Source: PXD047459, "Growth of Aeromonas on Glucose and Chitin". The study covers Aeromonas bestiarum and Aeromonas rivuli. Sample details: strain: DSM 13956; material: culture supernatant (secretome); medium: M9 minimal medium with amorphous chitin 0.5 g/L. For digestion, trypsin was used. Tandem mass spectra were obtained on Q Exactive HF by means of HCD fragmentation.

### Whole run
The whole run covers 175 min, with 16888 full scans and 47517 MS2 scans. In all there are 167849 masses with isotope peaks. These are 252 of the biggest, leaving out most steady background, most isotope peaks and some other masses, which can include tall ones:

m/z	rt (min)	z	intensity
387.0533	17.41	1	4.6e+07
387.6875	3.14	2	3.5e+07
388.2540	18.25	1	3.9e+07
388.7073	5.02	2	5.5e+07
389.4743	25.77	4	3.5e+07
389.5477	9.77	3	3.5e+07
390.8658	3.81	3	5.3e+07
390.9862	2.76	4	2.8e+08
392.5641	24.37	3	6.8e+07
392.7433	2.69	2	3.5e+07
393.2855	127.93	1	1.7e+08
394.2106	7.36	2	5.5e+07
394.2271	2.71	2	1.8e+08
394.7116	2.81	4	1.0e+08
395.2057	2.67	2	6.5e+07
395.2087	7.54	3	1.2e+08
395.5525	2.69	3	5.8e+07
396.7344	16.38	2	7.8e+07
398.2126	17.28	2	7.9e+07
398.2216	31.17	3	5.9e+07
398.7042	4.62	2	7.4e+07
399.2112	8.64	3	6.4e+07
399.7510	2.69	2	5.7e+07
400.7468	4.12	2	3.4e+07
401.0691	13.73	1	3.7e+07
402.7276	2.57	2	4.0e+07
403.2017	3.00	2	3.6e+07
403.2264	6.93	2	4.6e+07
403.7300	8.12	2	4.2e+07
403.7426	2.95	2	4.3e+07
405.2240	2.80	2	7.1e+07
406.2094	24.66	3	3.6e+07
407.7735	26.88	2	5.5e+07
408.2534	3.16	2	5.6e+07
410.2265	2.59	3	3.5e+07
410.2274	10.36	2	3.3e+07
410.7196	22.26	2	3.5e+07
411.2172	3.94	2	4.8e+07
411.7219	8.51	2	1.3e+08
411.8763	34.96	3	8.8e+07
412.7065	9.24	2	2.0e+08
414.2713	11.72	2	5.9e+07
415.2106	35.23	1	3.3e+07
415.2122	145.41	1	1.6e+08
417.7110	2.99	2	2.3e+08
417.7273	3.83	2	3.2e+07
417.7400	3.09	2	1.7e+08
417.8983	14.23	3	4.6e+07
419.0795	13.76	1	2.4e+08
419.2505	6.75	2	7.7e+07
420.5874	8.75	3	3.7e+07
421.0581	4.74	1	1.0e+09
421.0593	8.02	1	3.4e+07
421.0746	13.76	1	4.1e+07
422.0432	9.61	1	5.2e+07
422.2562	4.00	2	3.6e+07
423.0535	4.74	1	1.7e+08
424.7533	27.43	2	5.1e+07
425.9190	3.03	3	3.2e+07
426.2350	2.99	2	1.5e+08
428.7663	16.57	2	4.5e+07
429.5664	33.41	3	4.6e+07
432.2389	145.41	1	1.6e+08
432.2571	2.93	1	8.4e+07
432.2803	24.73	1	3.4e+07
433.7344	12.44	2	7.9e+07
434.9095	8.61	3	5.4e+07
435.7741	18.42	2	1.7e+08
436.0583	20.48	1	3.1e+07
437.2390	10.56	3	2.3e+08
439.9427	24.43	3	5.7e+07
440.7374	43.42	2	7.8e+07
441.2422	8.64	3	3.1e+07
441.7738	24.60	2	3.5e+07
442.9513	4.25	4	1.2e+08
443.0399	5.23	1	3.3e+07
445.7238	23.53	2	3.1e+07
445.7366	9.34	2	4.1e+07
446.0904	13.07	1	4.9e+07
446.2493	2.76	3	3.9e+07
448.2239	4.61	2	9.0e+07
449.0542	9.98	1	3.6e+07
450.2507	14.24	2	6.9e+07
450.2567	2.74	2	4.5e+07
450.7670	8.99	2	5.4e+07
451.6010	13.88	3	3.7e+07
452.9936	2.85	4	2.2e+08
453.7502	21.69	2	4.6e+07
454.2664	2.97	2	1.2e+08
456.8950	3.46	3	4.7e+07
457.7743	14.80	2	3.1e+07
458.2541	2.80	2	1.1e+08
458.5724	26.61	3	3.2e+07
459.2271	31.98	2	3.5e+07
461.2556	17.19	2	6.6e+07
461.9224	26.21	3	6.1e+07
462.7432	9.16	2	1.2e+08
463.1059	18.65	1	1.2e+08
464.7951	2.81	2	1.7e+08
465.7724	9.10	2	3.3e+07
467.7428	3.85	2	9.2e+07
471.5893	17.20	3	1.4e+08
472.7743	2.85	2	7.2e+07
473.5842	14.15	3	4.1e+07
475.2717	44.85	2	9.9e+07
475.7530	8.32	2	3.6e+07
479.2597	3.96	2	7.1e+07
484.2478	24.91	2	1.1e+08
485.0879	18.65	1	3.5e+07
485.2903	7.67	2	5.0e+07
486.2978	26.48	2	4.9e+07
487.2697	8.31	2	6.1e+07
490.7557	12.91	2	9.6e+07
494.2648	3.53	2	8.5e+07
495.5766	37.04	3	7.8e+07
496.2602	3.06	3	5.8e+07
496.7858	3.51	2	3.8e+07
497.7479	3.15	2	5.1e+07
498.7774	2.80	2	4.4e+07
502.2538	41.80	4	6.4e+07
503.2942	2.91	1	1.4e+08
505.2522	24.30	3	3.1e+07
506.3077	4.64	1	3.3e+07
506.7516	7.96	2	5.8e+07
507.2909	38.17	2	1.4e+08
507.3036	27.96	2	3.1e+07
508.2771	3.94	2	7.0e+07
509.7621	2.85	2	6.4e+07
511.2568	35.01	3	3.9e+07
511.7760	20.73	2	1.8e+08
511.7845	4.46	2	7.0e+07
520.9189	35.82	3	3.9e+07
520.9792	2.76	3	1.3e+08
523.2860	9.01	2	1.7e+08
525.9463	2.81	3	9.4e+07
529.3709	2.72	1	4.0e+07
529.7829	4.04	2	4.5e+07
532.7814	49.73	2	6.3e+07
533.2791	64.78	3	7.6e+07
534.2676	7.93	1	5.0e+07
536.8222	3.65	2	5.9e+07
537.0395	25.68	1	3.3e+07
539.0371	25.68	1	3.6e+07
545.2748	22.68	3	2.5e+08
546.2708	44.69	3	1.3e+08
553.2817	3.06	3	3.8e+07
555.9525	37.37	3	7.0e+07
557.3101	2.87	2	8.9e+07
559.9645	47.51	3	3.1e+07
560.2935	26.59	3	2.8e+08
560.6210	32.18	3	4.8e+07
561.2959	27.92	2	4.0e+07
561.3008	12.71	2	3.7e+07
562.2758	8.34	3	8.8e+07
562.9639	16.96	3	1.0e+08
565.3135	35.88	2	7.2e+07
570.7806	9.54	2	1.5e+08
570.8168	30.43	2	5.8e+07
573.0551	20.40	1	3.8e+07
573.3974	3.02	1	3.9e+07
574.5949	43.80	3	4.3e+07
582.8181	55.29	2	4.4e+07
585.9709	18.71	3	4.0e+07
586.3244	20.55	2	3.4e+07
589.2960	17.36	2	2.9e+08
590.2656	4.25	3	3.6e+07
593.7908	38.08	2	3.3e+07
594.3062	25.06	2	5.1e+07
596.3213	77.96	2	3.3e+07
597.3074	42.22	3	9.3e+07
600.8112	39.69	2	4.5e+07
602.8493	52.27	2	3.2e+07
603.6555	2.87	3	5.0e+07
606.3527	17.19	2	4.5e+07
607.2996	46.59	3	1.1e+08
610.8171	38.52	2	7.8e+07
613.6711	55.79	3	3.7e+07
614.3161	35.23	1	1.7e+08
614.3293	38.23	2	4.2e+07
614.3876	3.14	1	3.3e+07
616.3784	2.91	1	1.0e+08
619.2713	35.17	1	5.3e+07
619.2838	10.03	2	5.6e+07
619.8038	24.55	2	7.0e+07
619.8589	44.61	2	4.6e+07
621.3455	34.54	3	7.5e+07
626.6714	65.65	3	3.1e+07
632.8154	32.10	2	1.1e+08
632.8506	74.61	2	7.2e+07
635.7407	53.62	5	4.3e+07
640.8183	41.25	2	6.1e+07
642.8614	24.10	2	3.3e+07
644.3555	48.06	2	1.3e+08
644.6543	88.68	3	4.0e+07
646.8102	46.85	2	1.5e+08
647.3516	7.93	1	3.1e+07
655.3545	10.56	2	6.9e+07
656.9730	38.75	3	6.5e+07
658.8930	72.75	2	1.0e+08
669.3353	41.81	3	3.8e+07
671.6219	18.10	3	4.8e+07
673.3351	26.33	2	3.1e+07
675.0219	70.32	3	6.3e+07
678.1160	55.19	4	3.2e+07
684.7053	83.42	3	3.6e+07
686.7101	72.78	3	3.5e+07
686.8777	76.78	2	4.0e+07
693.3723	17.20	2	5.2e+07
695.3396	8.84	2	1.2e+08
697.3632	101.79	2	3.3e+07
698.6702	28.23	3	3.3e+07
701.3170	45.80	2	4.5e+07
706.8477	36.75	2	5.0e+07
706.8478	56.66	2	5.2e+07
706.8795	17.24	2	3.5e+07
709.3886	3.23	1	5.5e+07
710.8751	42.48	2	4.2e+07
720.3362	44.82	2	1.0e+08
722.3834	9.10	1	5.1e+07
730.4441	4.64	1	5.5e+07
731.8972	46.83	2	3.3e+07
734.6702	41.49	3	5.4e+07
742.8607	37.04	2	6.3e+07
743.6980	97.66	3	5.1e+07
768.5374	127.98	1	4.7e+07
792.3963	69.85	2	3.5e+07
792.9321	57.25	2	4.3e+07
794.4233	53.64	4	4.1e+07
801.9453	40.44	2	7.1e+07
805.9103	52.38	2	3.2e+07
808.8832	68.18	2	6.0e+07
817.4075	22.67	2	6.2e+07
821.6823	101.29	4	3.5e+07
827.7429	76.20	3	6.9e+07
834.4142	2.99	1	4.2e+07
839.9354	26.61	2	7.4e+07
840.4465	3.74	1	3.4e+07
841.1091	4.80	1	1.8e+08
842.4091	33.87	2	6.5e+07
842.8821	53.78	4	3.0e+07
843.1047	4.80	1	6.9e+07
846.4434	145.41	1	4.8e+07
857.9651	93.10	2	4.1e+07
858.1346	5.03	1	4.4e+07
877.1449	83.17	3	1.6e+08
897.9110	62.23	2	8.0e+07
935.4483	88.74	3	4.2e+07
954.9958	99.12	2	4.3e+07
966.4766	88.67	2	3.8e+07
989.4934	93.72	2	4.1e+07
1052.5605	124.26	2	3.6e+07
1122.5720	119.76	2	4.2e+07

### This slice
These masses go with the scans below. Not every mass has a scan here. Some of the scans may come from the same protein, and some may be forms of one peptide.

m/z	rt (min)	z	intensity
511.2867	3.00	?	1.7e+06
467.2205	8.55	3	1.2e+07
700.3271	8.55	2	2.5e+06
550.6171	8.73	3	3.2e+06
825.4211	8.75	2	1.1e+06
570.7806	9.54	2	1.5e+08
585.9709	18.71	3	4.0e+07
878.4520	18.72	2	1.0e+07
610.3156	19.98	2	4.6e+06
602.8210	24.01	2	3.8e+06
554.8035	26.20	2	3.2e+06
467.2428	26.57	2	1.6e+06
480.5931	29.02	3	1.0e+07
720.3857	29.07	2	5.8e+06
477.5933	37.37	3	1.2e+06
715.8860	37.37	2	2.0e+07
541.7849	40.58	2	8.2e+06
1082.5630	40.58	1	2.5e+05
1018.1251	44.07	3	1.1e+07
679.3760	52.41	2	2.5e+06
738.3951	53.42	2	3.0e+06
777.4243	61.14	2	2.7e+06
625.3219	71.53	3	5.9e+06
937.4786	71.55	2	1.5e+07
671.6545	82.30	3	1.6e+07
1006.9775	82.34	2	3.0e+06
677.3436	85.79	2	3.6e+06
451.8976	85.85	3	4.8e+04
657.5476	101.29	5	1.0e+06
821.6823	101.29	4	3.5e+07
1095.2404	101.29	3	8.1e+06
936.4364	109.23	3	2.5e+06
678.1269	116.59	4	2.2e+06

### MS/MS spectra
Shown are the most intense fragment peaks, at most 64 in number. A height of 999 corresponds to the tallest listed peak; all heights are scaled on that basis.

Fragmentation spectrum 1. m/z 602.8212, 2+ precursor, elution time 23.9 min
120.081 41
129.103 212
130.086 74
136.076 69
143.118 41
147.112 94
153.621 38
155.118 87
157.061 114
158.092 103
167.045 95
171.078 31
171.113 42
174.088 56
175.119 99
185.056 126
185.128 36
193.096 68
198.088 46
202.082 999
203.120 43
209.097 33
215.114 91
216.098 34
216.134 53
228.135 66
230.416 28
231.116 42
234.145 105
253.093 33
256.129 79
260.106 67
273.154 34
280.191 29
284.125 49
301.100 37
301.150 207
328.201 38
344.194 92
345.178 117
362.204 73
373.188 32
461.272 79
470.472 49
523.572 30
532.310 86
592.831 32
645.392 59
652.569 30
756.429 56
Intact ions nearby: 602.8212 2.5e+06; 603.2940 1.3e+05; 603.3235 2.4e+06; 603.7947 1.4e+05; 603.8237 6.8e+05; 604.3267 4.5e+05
Proposed sequence: SNVMQIAVQSK
Probability: 0.99
Runners-up: none close
Source protein: Molecular chaperone (OB935_23045, A0ABT7Q6W4, Aeromonas bestiarum)
Ions assigned: 129.103 y1-H2O, 130.086 y1-NH3, 143.118 internal AV-CO, 147.112 y1, 171.113 internal AV, 174.088 a2, 185.056 b2-NH3, 185.128 internal IA, 198.088 internal QS-H2O, 202.082 b2, 203.120 internal VM-CO, 216.098 internal QS, 216.134 y2-H2O, 228.135 internal VQ, 231.116 internal VM, 234.145 y2, 260.106 internal MQ, 273.154 a3, 284.125 b3-NH3, 301.150 b3, 344.194 y3-H2O, 345.178 y3-NH3, 362.204 y3, 373.188 internal MQI, 461.272 y4, 532.310 y5, 645.392 y6, 756.429 y7-NH3

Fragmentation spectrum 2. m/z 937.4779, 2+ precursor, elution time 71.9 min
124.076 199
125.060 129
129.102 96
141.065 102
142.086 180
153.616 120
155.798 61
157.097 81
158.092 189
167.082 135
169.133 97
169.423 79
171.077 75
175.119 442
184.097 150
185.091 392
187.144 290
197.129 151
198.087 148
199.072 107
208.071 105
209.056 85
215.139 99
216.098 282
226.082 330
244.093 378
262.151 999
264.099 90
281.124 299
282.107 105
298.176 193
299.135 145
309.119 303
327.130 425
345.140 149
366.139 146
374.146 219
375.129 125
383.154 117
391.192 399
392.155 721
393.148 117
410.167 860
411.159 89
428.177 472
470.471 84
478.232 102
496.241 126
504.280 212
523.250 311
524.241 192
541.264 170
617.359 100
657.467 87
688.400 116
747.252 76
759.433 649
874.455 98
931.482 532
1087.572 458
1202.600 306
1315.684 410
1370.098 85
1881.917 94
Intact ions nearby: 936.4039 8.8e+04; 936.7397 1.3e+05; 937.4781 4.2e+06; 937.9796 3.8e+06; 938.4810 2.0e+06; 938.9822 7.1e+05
Proposed sequence: ENTTIIDGVGDAALIESR
Probability: 0.99
Runners-up: none close
Source protein: Chaperonin GroEL (groL, A0AAP4N2C5, Aeromonas bestiarum)
Ions assigned: 129.102 internal GV-CO, 157.097 internal GV, 158.092 y1-NH3, 175.119 y1, 187.144 internal TI-CO, 197.129 internal TI-H2O, 215.139 internal TI, 216.098 a2, 226.082 b2-H2O, 244.093 b2, 262.151 y2, 327.130 b3-H2O, 345.140 b3, 391.192 y3, 428.177 b4-H2O, 504.280 y4, 541.264 b5-H2O, 617.359 y5, 688.400 y6, 759.433 y7, 874.455 y8, 931.482 y9, 1087.572 y11, 1202.600 y12, 1315.684 y13

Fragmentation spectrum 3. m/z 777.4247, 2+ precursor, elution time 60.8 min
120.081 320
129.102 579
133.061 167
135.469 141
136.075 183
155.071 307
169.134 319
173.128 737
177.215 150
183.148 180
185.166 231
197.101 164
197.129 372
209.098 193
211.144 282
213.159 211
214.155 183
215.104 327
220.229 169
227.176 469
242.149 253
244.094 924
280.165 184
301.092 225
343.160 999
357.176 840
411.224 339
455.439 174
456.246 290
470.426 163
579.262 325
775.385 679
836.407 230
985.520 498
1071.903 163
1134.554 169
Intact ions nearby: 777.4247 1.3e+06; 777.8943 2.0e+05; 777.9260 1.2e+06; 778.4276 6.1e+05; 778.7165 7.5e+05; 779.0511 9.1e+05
Proposed sequence: VDQLLPLPVTEDSK
Probability: 0.90
Runners-up: none close
Source protein: ATP synthase gamma chain (atpG, A0AAP4N8U1, Aeromonas bestiarum)
Ions assigned: 129.102 y1-H2O, 215.104 b2, 343.160 b3, 357.176 internal DQL, 456.246 b4, 579.262 y5, 775.385 y7, 985.520 y9

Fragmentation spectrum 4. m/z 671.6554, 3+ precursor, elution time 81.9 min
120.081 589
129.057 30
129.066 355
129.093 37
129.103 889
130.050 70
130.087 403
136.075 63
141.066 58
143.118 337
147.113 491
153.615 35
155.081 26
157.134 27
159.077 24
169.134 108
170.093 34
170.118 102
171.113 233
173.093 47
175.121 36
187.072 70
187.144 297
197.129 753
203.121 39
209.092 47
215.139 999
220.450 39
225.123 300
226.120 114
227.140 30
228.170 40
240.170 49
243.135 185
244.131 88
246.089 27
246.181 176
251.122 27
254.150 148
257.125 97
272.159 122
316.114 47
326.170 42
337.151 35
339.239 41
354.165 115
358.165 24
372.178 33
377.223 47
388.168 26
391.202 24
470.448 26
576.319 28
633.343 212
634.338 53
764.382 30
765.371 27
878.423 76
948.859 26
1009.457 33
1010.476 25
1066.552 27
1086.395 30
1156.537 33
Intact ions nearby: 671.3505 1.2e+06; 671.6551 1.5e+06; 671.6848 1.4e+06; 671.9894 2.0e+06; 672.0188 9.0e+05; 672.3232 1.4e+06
Proposed sequence: EIELEDKFMNMGAQMVK
Probability: 0.99
Runners-up: none close
Source protein: Chaperonin GroEL (groL, A0AAP4N2C5, Aeromonas bestiarum)
Ions assigned: 120.081 F immonium, 129.066 internal GA, 129.103 y1-H2O, 130.087 y1-NH3, 147.113 y1, 215.139 a2, 225.123 b2-H2O, 228.170 y2-H2O, 243.135 b2, 244.131 internal DK, 246.089 internal MN, 246.181 y2, 257.125 internal GAQ, 354.165 b3-H2O, 358.165 internal LED, 372.178 b3, 377.223 y3, 388.168 internal MGAQ, 391.202 internal DKF, 576.319 y5, 633.343 y6, 764.382 y7, 878.423 y8, 1009.457 y9, 1156.537 y10

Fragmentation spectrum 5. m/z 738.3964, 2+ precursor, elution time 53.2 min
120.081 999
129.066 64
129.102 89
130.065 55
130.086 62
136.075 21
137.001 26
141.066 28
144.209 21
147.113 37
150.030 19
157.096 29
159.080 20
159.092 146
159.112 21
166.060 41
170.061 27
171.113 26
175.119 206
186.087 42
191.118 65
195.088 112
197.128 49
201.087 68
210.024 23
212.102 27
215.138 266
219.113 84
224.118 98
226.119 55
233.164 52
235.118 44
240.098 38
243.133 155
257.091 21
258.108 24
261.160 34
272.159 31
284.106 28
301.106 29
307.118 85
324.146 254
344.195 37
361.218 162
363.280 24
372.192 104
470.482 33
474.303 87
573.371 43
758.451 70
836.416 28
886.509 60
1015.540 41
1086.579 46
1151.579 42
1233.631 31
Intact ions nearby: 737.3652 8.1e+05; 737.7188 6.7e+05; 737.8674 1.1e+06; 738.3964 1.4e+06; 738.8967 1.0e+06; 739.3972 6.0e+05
Proposed sequence: ELFAEQGQVLSVR
Probability: 0.50
Runners-up: ELFAEQGQVISVR, 0.50
I/L variants: identical fragment masses.
Source protein: RNA-binding protein (OB935_17275, A0AAP4JG97, Aeromonas bestiarum)
Ions assigned, taking the likeliest candidate: 120.081 F immonium, 175.119 y1, 186.087 internal QG, 191.118 internal FA-CO, 201.087 internal AE, 215.138 a2, 219.113 internal FA, 233.164 internal LF-CO, 240.098 internal EQ-H2O, 243.133 b2, 258.108 internal EQ, 261.160 internal LF, 344.195 y3-NH3, 361.218 y3, 372.192 b3-H2O, 474.303 y4, 573.371 y5, 758.451 y7, 886.509 y8, 1086.579 y10

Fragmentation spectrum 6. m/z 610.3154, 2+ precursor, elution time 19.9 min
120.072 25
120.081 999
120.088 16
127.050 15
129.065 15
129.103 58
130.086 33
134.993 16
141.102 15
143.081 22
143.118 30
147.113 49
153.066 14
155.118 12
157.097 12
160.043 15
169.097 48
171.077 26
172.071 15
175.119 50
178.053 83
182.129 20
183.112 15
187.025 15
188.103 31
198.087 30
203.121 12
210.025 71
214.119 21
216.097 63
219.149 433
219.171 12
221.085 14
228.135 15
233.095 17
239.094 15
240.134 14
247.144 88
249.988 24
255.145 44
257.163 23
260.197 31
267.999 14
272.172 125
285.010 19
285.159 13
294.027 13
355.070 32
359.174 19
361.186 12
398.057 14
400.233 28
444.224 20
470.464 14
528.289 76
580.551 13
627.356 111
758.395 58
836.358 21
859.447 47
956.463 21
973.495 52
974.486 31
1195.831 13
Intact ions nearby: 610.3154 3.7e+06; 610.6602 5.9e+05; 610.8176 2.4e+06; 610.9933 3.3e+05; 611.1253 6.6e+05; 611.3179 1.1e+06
Proposed sequence: FVNTMVQQPR
Probability: 0.99
Runners-up: none close
Source protein: ATP synthase gamma chain (atpG, A0AAP4N8U1, Aeromonas bestiarum)
Ions assigned: 120.081 F immonium, 175.119 y1, 188.103 internal NT-CO, 198.087 internal NT-H2O, 214.119 internal VN, 216.097 internal NT, 219.149 a2, 228.135 internal VQ, 233.095 internal TM, 247.144 b2, 255.145 y2-NH3, 272.172 y2, 359.174 internal MVQ, 361.186 b3, 400.233 y3, 444.224 b4-H2O, 528.289 y4, 627.356 y5, 758.395 y6, 859.447 y7, 956.463 y8-NH3, 973.495 y8

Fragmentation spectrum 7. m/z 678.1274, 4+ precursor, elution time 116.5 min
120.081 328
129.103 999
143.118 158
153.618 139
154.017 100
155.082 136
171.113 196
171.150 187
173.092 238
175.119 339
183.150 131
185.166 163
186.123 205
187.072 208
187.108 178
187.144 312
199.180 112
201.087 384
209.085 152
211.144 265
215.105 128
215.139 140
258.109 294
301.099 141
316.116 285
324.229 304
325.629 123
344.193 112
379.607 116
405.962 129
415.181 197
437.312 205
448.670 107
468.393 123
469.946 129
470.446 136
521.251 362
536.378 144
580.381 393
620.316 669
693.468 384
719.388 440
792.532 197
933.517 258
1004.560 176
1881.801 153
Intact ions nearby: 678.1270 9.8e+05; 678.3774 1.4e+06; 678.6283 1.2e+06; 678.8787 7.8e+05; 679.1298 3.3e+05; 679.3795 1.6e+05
Proposed sequence: AGKPLIIVAEDVEGEALATLVVNTMR
Probability: 0.45
Runners-up: AGKPLLIVAEDVEGEALATLVVNTMR, 0.45
I/L variants: identical fragment masses.
Source protein: Chaperonin GroEL (groL, A0AAP4N2C5, Aeromonas bestiarum)
Ions assigned, taking the likeliest candidate: 120.081 b3-H2O++, 175.119 y1, 258.109 internal GEA, 316.116 internal AED, 324.229 internal PLI, 415.181 internal VAED, 437.312 internal PLII, 521.251 y4, 536.378 internal PLIIV, 580.381 b6, 620.316 y5, 693.468 b7, 719.388 y6, 792.532 b8, 933.517 y8, 1004.560 y9

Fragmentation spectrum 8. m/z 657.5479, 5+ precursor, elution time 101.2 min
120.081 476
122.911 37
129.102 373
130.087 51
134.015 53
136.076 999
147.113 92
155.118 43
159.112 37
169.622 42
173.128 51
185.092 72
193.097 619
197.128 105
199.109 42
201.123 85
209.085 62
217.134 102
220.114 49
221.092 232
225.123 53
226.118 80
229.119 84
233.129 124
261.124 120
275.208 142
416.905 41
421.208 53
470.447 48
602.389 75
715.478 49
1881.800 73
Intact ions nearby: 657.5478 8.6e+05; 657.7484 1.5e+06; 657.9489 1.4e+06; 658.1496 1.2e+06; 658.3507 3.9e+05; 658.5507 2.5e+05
Proposed sequence: GYLSPYFVNKPETGSVELDDPFILLVDKK
Probability: 0.60
Runners-up: anything else, 0.40
Source protein: Chaperonin GroEL (groL, A0AAP4N2C5, Aeromonas bestiarum), if the peptide is right
Ions assigned: 120.081 F immonium, 129.102 y1-H2O, 130.087 y1-NH3, 136.076 Y immonium, 147.113 y1, 173.128 internal LS-CO, 185.092 internal SP, 193.097 a2, 201.123 internal LS, 221.092 b2, 229.119 internal VE, 233.129 internal PY-CO, 261.124 internal PY, 275.208 y2, 421.208 b4, 602.389 y5, 715.478 y6

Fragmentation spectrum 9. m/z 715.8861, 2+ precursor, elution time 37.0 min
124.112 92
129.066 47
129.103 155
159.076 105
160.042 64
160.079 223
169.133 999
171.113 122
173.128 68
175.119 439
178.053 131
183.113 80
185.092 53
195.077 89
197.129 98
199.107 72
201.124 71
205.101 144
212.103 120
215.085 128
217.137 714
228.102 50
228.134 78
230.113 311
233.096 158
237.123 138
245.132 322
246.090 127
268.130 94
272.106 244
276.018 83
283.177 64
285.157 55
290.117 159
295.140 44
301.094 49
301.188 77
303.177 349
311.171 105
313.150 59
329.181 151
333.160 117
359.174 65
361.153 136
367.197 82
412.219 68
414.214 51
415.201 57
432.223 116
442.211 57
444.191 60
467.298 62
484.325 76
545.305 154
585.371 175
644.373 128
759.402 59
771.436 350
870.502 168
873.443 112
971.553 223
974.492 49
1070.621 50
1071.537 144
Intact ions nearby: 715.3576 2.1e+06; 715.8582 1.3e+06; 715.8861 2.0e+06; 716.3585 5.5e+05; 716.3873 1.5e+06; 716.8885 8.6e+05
Proposed sequence: MTGAVTVGETPVIR
Probability: 0.99
Runners-up: none close
Source protein: PTS system glucose-specific EIIA component (crr, A0AAP4JCM5, Aeromonas bestiarum)
Ions assigned: 175.119 y1, 205.101 a2, 212.103 internal TGA-H2O, 215.085 b2-H2O, 228.134 internal GAV, 230.113 internal TGA, 233.096 b2, 272.106 b3-H2O, 290.117 b3, 329.181 internal TGAV, 333.160 a4, 361.153 b4, 442.211 b5-H2O, 467.298 y4-NH3, 484.325 y4, 585.371 y5, 771.436 y7, 870.502 y8, 971.553 y9, 1070.621 y10

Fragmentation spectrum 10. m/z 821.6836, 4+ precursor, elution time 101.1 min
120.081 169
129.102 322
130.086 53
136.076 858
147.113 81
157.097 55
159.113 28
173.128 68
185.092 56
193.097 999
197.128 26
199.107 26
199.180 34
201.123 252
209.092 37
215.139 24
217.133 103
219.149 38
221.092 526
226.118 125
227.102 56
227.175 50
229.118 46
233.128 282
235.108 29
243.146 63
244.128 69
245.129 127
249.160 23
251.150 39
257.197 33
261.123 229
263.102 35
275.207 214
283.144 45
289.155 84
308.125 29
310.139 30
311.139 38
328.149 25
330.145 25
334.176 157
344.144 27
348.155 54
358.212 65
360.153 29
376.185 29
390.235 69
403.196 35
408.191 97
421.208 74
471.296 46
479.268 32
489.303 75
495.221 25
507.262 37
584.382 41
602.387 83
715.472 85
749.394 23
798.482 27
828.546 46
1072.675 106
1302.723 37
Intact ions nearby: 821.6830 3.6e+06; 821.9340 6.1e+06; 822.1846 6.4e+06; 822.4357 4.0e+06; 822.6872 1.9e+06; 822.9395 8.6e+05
Proposed sequence: GYLSPYFVNKPETGSVELDDPFILLVDKK
Probability: 0.90
Runners-up: none close
Source protein: Chaperonin GroEL (groL, A0AAP4N2C5, Aeromonas bestiarum)
Ions assigned: 120.081 F immonium, 129.102 y1-H2O, 130.086 y1-NH3, 136.076 Y immonium, 147.113 y1, 157.097 internal SP-CO, 173.128 internal LS-CO, 185.092 internal SP, 193.097 a2, 199.107 internal PE-CO, 199.180 internal IL-CO, 201.123 internal LS, 209.092 internal PE-H2O, 217.133 internal PF-CO, 221.092 b2, 227.102 internal PE, 227.175 internal IL, 229.118 internal VE, 233.128 internal PY-CO, 243.146 internal NK, 244.128 internal DK, 245.129 internal PF, 257.197 y2-H2O, 261.123 internal PY, 275.207 y2, 283.144 internal YF-CO, 310.139 internal PET-H2O, 311.139 internal YF, 328.149 internal PET, 330.145 internal SPY-H2O, 334.176 b3, 344.144 internal LDD, 348.155 internal SPY, 358.212 internal PFI, 360.153 internal DPF, 390.235 y3, 403.196 b4-H2O, 408.191 internal PYF, 421.208 b4, 471.296 y4-H2O, 489.303 y4, 495.221 internal SPYF, 507.262 internal PYFV, 584.382 internal PFILL, 602.387 y5, 715.472 y6, 749.394 internal PYFVNK, 1072.675 y9, 1302.723 y11

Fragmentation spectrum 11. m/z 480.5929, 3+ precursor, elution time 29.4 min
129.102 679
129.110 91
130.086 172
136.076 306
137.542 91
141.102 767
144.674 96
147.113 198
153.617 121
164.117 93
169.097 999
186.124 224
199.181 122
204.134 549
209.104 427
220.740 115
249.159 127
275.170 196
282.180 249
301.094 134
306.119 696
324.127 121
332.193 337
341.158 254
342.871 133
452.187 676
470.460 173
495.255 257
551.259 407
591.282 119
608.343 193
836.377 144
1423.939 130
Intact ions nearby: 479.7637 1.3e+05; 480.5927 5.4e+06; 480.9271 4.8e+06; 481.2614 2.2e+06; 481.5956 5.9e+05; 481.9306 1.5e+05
Proposed sequence: HADQVPAIIYGAGK
Probability: 0.99
Runners-up: none close
Source protein: Large ribosomal subunit protein bL25 (rplY, A0AAP4N6B0, Aeromonas bestiarum)
Ions assigned: 129.102 y1-H2O, 130.086 y1-NH3, 136.076 Y immonium, 141.102 internal PA-CO, 147.113 y1, 169.097 internal PA, 186.124 y2-H2O, 204.134 y2, 209.104 b2, 275.170 y3, 282.180 internal PAI, 306.119 b3-H2O, 324.127 b3, 332.193 y4, 452.187 b4, 495.255 y5, 551.259 b5, 608.343 y6

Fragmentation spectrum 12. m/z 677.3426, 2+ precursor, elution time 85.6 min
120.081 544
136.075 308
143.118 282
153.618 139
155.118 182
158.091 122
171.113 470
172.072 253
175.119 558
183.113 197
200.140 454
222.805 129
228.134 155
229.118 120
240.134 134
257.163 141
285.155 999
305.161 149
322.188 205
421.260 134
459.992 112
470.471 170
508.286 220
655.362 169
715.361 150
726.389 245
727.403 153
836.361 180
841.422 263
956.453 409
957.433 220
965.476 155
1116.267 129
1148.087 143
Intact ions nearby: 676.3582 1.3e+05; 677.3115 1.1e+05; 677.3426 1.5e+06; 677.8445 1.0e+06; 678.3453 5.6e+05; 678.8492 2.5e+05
Proposed sequence: LGNLDDAFSVFR
Probability: 0.99
Runners-up: none close
Source protein: Succinate dehydrogenase iron-sulfur subunit (OB935_15015, A0AAP4JDM9, Aeromonas bestiarum)
Ions assigned: 120.081 F immonium, 143.118 a2, 158.091 y1-NH3, 171.113 b2, 172.072 internal GN, 175.119 y1, 200.140 internal NL-CO, 228.134 internal NL, 229.118 internal LD, 257.163 a3, 285.155 b3, 305.161 y2-NH3, 322.188 y2, 421.260 y3, 508.286 y4, 655.362 y5, 726.389 y6, 841.422 y7, 956.453 y8

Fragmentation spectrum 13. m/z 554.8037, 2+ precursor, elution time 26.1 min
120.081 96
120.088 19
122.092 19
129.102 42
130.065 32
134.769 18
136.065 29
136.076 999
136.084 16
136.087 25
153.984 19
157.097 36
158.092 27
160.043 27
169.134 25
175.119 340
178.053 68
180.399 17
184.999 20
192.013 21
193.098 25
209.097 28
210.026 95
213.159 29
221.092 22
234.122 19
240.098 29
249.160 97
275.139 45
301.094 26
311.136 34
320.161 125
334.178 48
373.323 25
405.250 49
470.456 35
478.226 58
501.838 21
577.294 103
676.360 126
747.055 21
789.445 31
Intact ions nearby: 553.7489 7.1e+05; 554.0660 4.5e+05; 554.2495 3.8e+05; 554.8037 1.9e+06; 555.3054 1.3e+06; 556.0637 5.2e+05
Proposed sequence: VGYIVVSTDR
Probability: 0.99
Runners-up: none close
Source protein: ATP synthase gamma chain (atpG, A0AAP4N8U1, Aeromonas bestiarum)
Ions assigned: 129.102 a2, 136.076 Y immonium, 157.097 b2, 158.092 y1-NH3, 175.119 y1, 193.098 internal GY-CO, 213.159 internal IV, 221.092 internal GY, 320.161 b3, 334.178 internal GYI, 478.226 y4, 577.294 y5, 676.360 y6, 789.445 y7

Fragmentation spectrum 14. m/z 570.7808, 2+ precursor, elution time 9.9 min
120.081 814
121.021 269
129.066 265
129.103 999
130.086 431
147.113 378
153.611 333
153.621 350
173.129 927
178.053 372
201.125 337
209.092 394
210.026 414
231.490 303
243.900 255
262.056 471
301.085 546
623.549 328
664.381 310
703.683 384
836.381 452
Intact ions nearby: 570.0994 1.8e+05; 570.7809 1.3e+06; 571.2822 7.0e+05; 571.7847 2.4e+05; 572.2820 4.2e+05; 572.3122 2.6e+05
Proposed sequence: unidentified

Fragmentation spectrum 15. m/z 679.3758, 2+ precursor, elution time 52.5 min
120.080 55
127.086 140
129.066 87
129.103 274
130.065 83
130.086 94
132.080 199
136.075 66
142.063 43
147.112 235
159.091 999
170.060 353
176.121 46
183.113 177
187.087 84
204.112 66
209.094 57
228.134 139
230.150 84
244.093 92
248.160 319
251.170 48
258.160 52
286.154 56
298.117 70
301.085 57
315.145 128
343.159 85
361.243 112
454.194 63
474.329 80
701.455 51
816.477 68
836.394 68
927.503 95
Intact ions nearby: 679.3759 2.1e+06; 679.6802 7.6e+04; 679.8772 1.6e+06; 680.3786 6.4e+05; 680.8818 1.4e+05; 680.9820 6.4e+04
Proposed sequence: GAVWQDQVLITK
Probability: 0.99
Runners-up: none close
Source protein: Molecular chaperone (OB935_23045, A0ABT7Q6W4, Aeromonas bestiarum)
Ions assigned: 129.066 b2, 129.103 y1-H2O, 130.086 y1-NH3, 147.112 y1, 159.091 W immonium, 228.134 b3, 230.150 y2-H2O, 244.093 internal QD, 248.160 y2, 258.160 internal VW-CO, 286.154 internal VW, 315.145 internal WQ, 343.159 internal DQV, 361.243 y3, 474.329 y4, 701.455 y6, 816.477 y7, 927.503 y8-NH3

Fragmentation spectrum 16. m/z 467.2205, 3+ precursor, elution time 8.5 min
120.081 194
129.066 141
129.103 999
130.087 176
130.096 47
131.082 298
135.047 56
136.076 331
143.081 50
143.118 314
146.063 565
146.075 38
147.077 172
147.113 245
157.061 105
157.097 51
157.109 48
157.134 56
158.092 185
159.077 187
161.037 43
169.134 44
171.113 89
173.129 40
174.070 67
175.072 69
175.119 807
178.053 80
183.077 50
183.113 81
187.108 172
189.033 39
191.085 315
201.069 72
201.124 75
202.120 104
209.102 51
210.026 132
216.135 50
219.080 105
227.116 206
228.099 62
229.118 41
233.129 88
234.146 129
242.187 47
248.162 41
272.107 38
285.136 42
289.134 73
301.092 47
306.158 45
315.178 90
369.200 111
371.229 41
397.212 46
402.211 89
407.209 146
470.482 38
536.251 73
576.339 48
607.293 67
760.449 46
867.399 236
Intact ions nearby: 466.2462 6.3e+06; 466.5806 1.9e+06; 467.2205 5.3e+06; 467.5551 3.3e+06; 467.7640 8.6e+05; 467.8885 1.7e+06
Proposed sequence: MSASRPYAETMR
Probability: 0.95
Runners-up: none close
Source protein: ATP synthase gamma chain (atpG, A0AAP4N8U1, Aeromonas bestiarum)
Ions assigned: 136.076 Y immonium, 157.109 y1-H2O, 158.092 y1-NH3, 175.119 y1, 191.085 a2, 201.069 b2-H2O, 219.080 b2, 272.107 b3-H2O, 289.134 y2-NH3, 306.158 y2, 315.178 internal ASR, 402.211 internal SASR, 407.209 y3, 536.251 y4, 607.293 y5, 867.399 y7

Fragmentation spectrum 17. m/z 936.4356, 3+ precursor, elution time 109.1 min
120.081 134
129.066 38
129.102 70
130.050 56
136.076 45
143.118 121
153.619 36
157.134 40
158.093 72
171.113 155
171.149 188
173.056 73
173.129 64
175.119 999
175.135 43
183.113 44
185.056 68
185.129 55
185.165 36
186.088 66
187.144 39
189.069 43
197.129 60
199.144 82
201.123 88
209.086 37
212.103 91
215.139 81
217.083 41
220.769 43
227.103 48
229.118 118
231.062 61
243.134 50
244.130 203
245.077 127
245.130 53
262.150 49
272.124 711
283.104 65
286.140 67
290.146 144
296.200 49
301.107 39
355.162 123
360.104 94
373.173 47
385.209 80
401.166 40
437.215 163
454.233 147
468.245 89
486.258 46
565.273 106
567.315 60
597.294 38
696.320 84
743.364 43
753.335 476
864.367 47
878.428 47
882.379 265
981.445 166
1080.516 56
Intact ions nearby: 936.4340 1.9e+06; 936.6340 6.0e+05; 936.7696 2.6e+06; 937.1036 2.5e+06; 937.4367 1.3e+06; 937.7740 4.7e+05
Proposed sequence: DGVITVEDGQGLDDELAVVEGMQFDR
Probability: 0.99
Runners-up: none close
Source protein: Chaperonin GroEL (groL, A0AAP4N2C5, Aeromonas bestiarum)
Ions assigned: 120.081 F immonium, 143.118 internal GL-CO, 157.134 internal LA-CO, 158.093 y1-NH3, 171.113 internal GL, 171.149 internal VV-CO, 173.056 b2, 173.129 internal TV-CO, 175.119 y1, 183.113 internal TV-H2O, 185.129 internal LA, 186.088 internal GQ, 187.144 internal IT-CO, 189.069 internal GM, 197.129 internal IT-H2O, 199.144 internal VV, 201.123 internal TV, 215.139 internal IT, 217.083 internal ED-CO, 229.118 internal VE, 231.062 internal DD, 243.134 internal EL, 244.130 a3, 245.077 internal ED, 272.124 b3, 286.140 internal GLD, 290.146 y2, 360.104 internal DDE, 385.209 b4, 401.166 internal VEDG, 437.215 y3, 468.245 b5-H2O, 486.258 b5, 565.273 y4, 567.315 b6-H2O, 696.320 y5, 753.335 y6, 864.367 y7-H2O, 882.379 y7, 981.445 y8, 1080.516 y9

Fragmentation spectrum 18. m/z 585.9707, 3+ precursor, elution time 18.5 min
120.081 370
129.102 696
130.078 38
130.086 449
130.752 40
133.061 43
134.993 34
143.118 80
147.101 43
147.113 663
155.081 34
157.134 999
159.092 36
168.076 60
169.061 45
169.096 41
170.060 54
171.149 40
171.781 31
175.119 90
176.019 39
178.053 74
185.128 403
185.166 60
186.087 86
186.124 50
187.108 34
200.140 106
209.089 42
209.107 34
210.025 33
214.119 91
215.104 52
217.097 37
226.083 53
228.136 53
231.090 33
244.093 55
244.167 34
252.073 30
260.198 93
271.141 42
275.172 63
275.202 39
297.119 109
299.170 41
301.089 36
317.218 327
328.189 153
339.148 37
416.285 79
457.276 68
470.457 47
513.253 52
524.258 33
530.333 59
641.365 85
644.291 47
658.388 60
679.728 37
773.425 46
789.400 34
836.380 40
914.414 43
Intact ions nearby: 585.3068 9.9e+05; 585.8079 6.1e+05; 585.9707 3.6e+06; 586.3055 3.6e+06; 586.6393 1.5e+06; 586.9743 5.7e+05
Proposed sequence: LANLRGDNEDQNVGIK
Probability: 0.99
Runners-up: none close
Source protein: Chaperonin GroEL (groL, A0AAP4N2C5, Aeromonas bestiarum)
Ions assigned: 129.102 y1-H2O, 130.086 y1-NH3, 147.113 y1, 157.134 a2, 185.128 b2, 186.087 internal AN, 186.124 internal NV-CO, 200.140 internal NL-CO, 214.119 internal NV, 226.083 internal NE-H2O, 228.136 internal NL, 244.093 internal NE, 260.198 y2, 271.141 internal NVG, 299.170 b3, 317.218 y3, 416.285 y4, 530.333 y5, 641.365 y6-NH3, 658.388 y6, 773.425 y7

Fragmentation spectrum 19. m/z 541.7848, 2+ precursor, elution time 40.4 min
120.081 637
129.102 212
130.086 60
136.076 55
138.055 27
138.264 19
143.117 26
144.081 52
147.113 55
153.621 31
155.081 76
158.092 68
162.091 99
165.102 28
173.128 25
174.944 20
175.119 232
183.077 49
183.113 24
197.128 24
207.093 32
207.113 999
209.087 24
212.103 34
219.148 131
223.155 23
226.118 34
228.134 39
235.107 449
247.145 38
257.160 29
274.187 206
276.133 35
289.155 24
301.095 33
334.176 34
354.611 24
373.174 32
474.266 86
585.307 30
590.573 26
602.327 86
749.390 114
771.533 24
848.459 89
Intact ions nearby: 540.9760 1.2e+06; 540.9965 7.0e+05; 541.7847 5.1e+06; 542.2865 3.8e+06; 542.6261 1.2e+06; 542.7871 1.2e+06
Proposed sequence: SFVFQAEVR
Probability: 0.99
Runners-up: none close
Source protein: Large ribosomal subunit protein bL25 (rplY, A0AAP4N6B0, Aeromonas bestiarum)
Ions assigned: 120.081 F immonium, 158.092 y1-NH3, 175.119 y1, 207.113 a2, 219.148 internal FV-CO, 235.107 b2, 247.145 internal FV, 257.160 y2-NH3, 274.187 y2, 276.133 internal FQ, 334.176 b3, 474.266 y4, 602.327 y5, 749.390 y6, 848.459 y7

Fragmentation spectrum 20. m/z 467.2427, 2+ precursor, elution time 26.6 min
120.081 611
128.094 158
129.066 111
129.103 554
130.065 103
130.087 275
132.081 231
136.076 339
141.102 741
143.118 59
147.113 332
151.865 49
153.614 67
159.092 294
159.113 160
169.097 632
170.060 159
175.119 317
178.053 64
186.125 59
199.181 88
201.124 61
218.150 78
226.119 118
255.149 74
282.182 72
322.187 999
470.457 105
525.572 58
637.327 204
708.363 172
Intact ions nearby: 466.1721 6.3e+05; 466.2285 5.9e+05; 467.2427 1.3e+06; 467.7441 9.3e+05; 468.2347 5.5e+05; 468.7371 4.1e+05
Proposed sequence: GAPALSDFR
Probability: 0.98
Runners-up: none close
Source protein: Phosphoribosylformylglycinamidine synthase (purL, A0ABT7PTP2, Aeromonas bestiarum)
Ions assigned: 120.081 F immonium, 129.066 b2, 175.119 y1, 226.119 b3, 282.182 internal PAL, 322.187 y2, 637.327 y5, 708.363 y6

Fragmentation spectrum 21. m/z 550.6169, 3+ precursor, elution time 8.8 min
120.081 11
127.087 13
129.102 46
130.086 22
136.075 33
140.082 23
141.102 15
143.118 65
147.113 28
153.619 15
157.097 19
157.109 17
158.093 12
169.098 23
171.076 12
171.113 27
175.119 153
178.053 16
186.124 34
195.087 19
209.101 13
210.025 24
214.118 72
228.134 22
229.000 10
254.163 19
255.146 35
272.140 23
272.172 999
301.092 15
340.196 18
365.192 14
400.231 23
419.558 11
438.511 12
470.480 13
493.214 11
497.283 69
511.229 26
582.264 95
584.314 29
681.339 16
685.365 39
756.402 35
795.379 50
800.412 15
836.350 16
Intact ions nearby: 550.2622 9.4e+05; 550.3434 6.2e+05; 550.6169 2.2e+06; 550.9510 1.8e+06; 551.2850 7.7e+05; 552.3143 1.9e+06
Proposed sequence: HGGSTAAVNVATSPAGRP
Probability: 0.99
Runners-up: none close
Source protein: Ribonuclease E (rne, A0ABT7PYU7, Aeromonas bestiarum)
Ions assigned: 141.102 internal PA-CO, 143.118 internal AV-CO, 169.098 internal PA, 171.113 internal AV, 186.124 internal VN-CO, 195.087 b2, 214.118 internal VN, 254.163 y2-H2O, 255.146 y2-NH3, 272.172 y2, 400.231 y4, 493.214 b6-H2O, 497.283 y5, 511.229 b6, 582.264 b7, 584.314 y6, 681.339 b8, 685.365 y7, 756.402 y8, 795.379 b9

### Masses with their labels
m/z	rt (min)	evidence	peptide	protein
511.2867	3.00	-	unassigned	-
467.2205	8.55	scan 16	MSASRPYAETMR	atpG
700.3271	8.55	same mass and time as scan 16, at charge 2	MSASRPYAETMR	atpG
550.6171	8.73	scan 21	HGGSTAAVNVATSPAGRP	rne
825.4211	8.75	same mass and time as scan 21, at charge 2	HGGSTAAVNVATSPAGRP	rne
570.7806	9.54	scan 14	unassigned	-
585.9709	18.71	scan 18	LANLRGDNEDQNVGIK	groL
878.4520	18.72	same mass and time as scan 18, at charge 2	LANLRGDNEDQNVGIK	groL
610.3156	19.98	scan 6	FVNTMVQQPR	atpG
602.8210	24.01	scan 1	SNVMQIAVQSK	Molecular chaperone (A0ABT7Q6W4)
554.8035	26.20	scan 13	VGYIVVSTDR	atpG
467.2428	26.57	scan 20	GAPALSDFR	purL
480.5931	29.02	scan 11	HADQVPAIIYGAGK	rplY
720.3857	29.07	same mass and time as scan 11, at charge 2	HADQVPAIIYGAGK	rplY
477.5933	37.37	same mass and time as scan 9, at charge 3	MTGAVTVGETPVIR	crr
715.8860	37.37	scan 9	MTGAVTVGETPVIR	crr
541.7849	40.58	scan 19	SFVFQAEVR	rplY
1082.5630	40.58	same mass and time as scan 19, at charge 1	SFVFQAEVR	rplY
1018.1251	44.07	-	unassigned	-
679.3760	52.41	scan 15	GAVWQDQVLITK	Molecular chaperone (A0ABT7Q6W4)
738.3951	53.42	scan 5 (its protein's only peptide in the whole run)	ELFAEQGQVLSVR (I or L uncertain)	RNA-binding protein (A0AAP4JG97) (rests on one peptide)
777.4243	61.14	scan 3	VDQLLPLPVTEDSK	atpG
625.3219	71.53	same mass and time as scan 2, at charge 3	ENTTIIDGVGDAALIESR	groL
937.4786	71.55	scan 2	ENTTIIDGVGDAALIESR	groL
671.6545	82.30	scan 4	EIELEDKFMNMGAQMVK	groL
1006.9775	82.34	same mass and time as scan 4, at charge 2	EIELEDKFMNMGAQMVK	groL
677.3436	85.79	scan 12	LGNLDDAFSVFR	Succinate dehydrogenase iron-sulfur subunit (A0AAP4JDM9)
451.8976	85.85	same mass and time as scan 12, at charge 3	LGNLDDAFSVFR	Succinate dehydrogenase iron-sulfur subunit (A0AAP4JDM9)
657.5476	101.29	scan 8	GYLSPYFVNKPETGSVELDDPFILLVDKK (uncertain)	groL, if the peptide is right
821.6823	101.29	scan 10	GYLSPYFVNKPETGSVELDDPFILLVDKK	groL
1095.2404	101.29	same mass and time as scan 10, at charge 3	GYLSPYFVNKPETGSVELDDPFILLVDKK	groL
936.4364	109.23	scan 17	DGVITVEDGQGLDDELAVVEGMQFDR	groL
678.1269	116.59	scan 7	AGKPLIIVAEDVEGEALATLVVNTMR (I or L uncertain)	groL

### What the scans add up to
- Scans 1 and 15: 2 peptides of Molecular chaperone (OB935_23045, A0ABT7Q6W4, Aeromonas bestiarum). These scans cover residues 121-131 and 146-157 of its 243 residues.
- Scans 2, 4, 7, 10, 17 and 18: 6 peptides of Chaperonin GroEL (groL, A0AAP4N2C5, Aeromonas bestiarum). These scans cover residues 59-75, 172-226, 243-268, 328-345 and 426-441 of its 544 residues. Scan 8 may belong here too.
- Scans 3, 6, 13 and 16: 4 peptides of ATP synthase gamma chain (atpG, A0AAP4N8U1, Aeromonas bestiarum). These scans cover residues 39-50, 76-85 and 175-198 of its 288 residues.
- Scans 11 and 19: 2 peptides of Large ribosomal subunit protein bL25 (rplY, A0AAP4N6B0, Aeromonas bestiarum). These scans cover residues 2-10 and 23-36 of its 95 residues.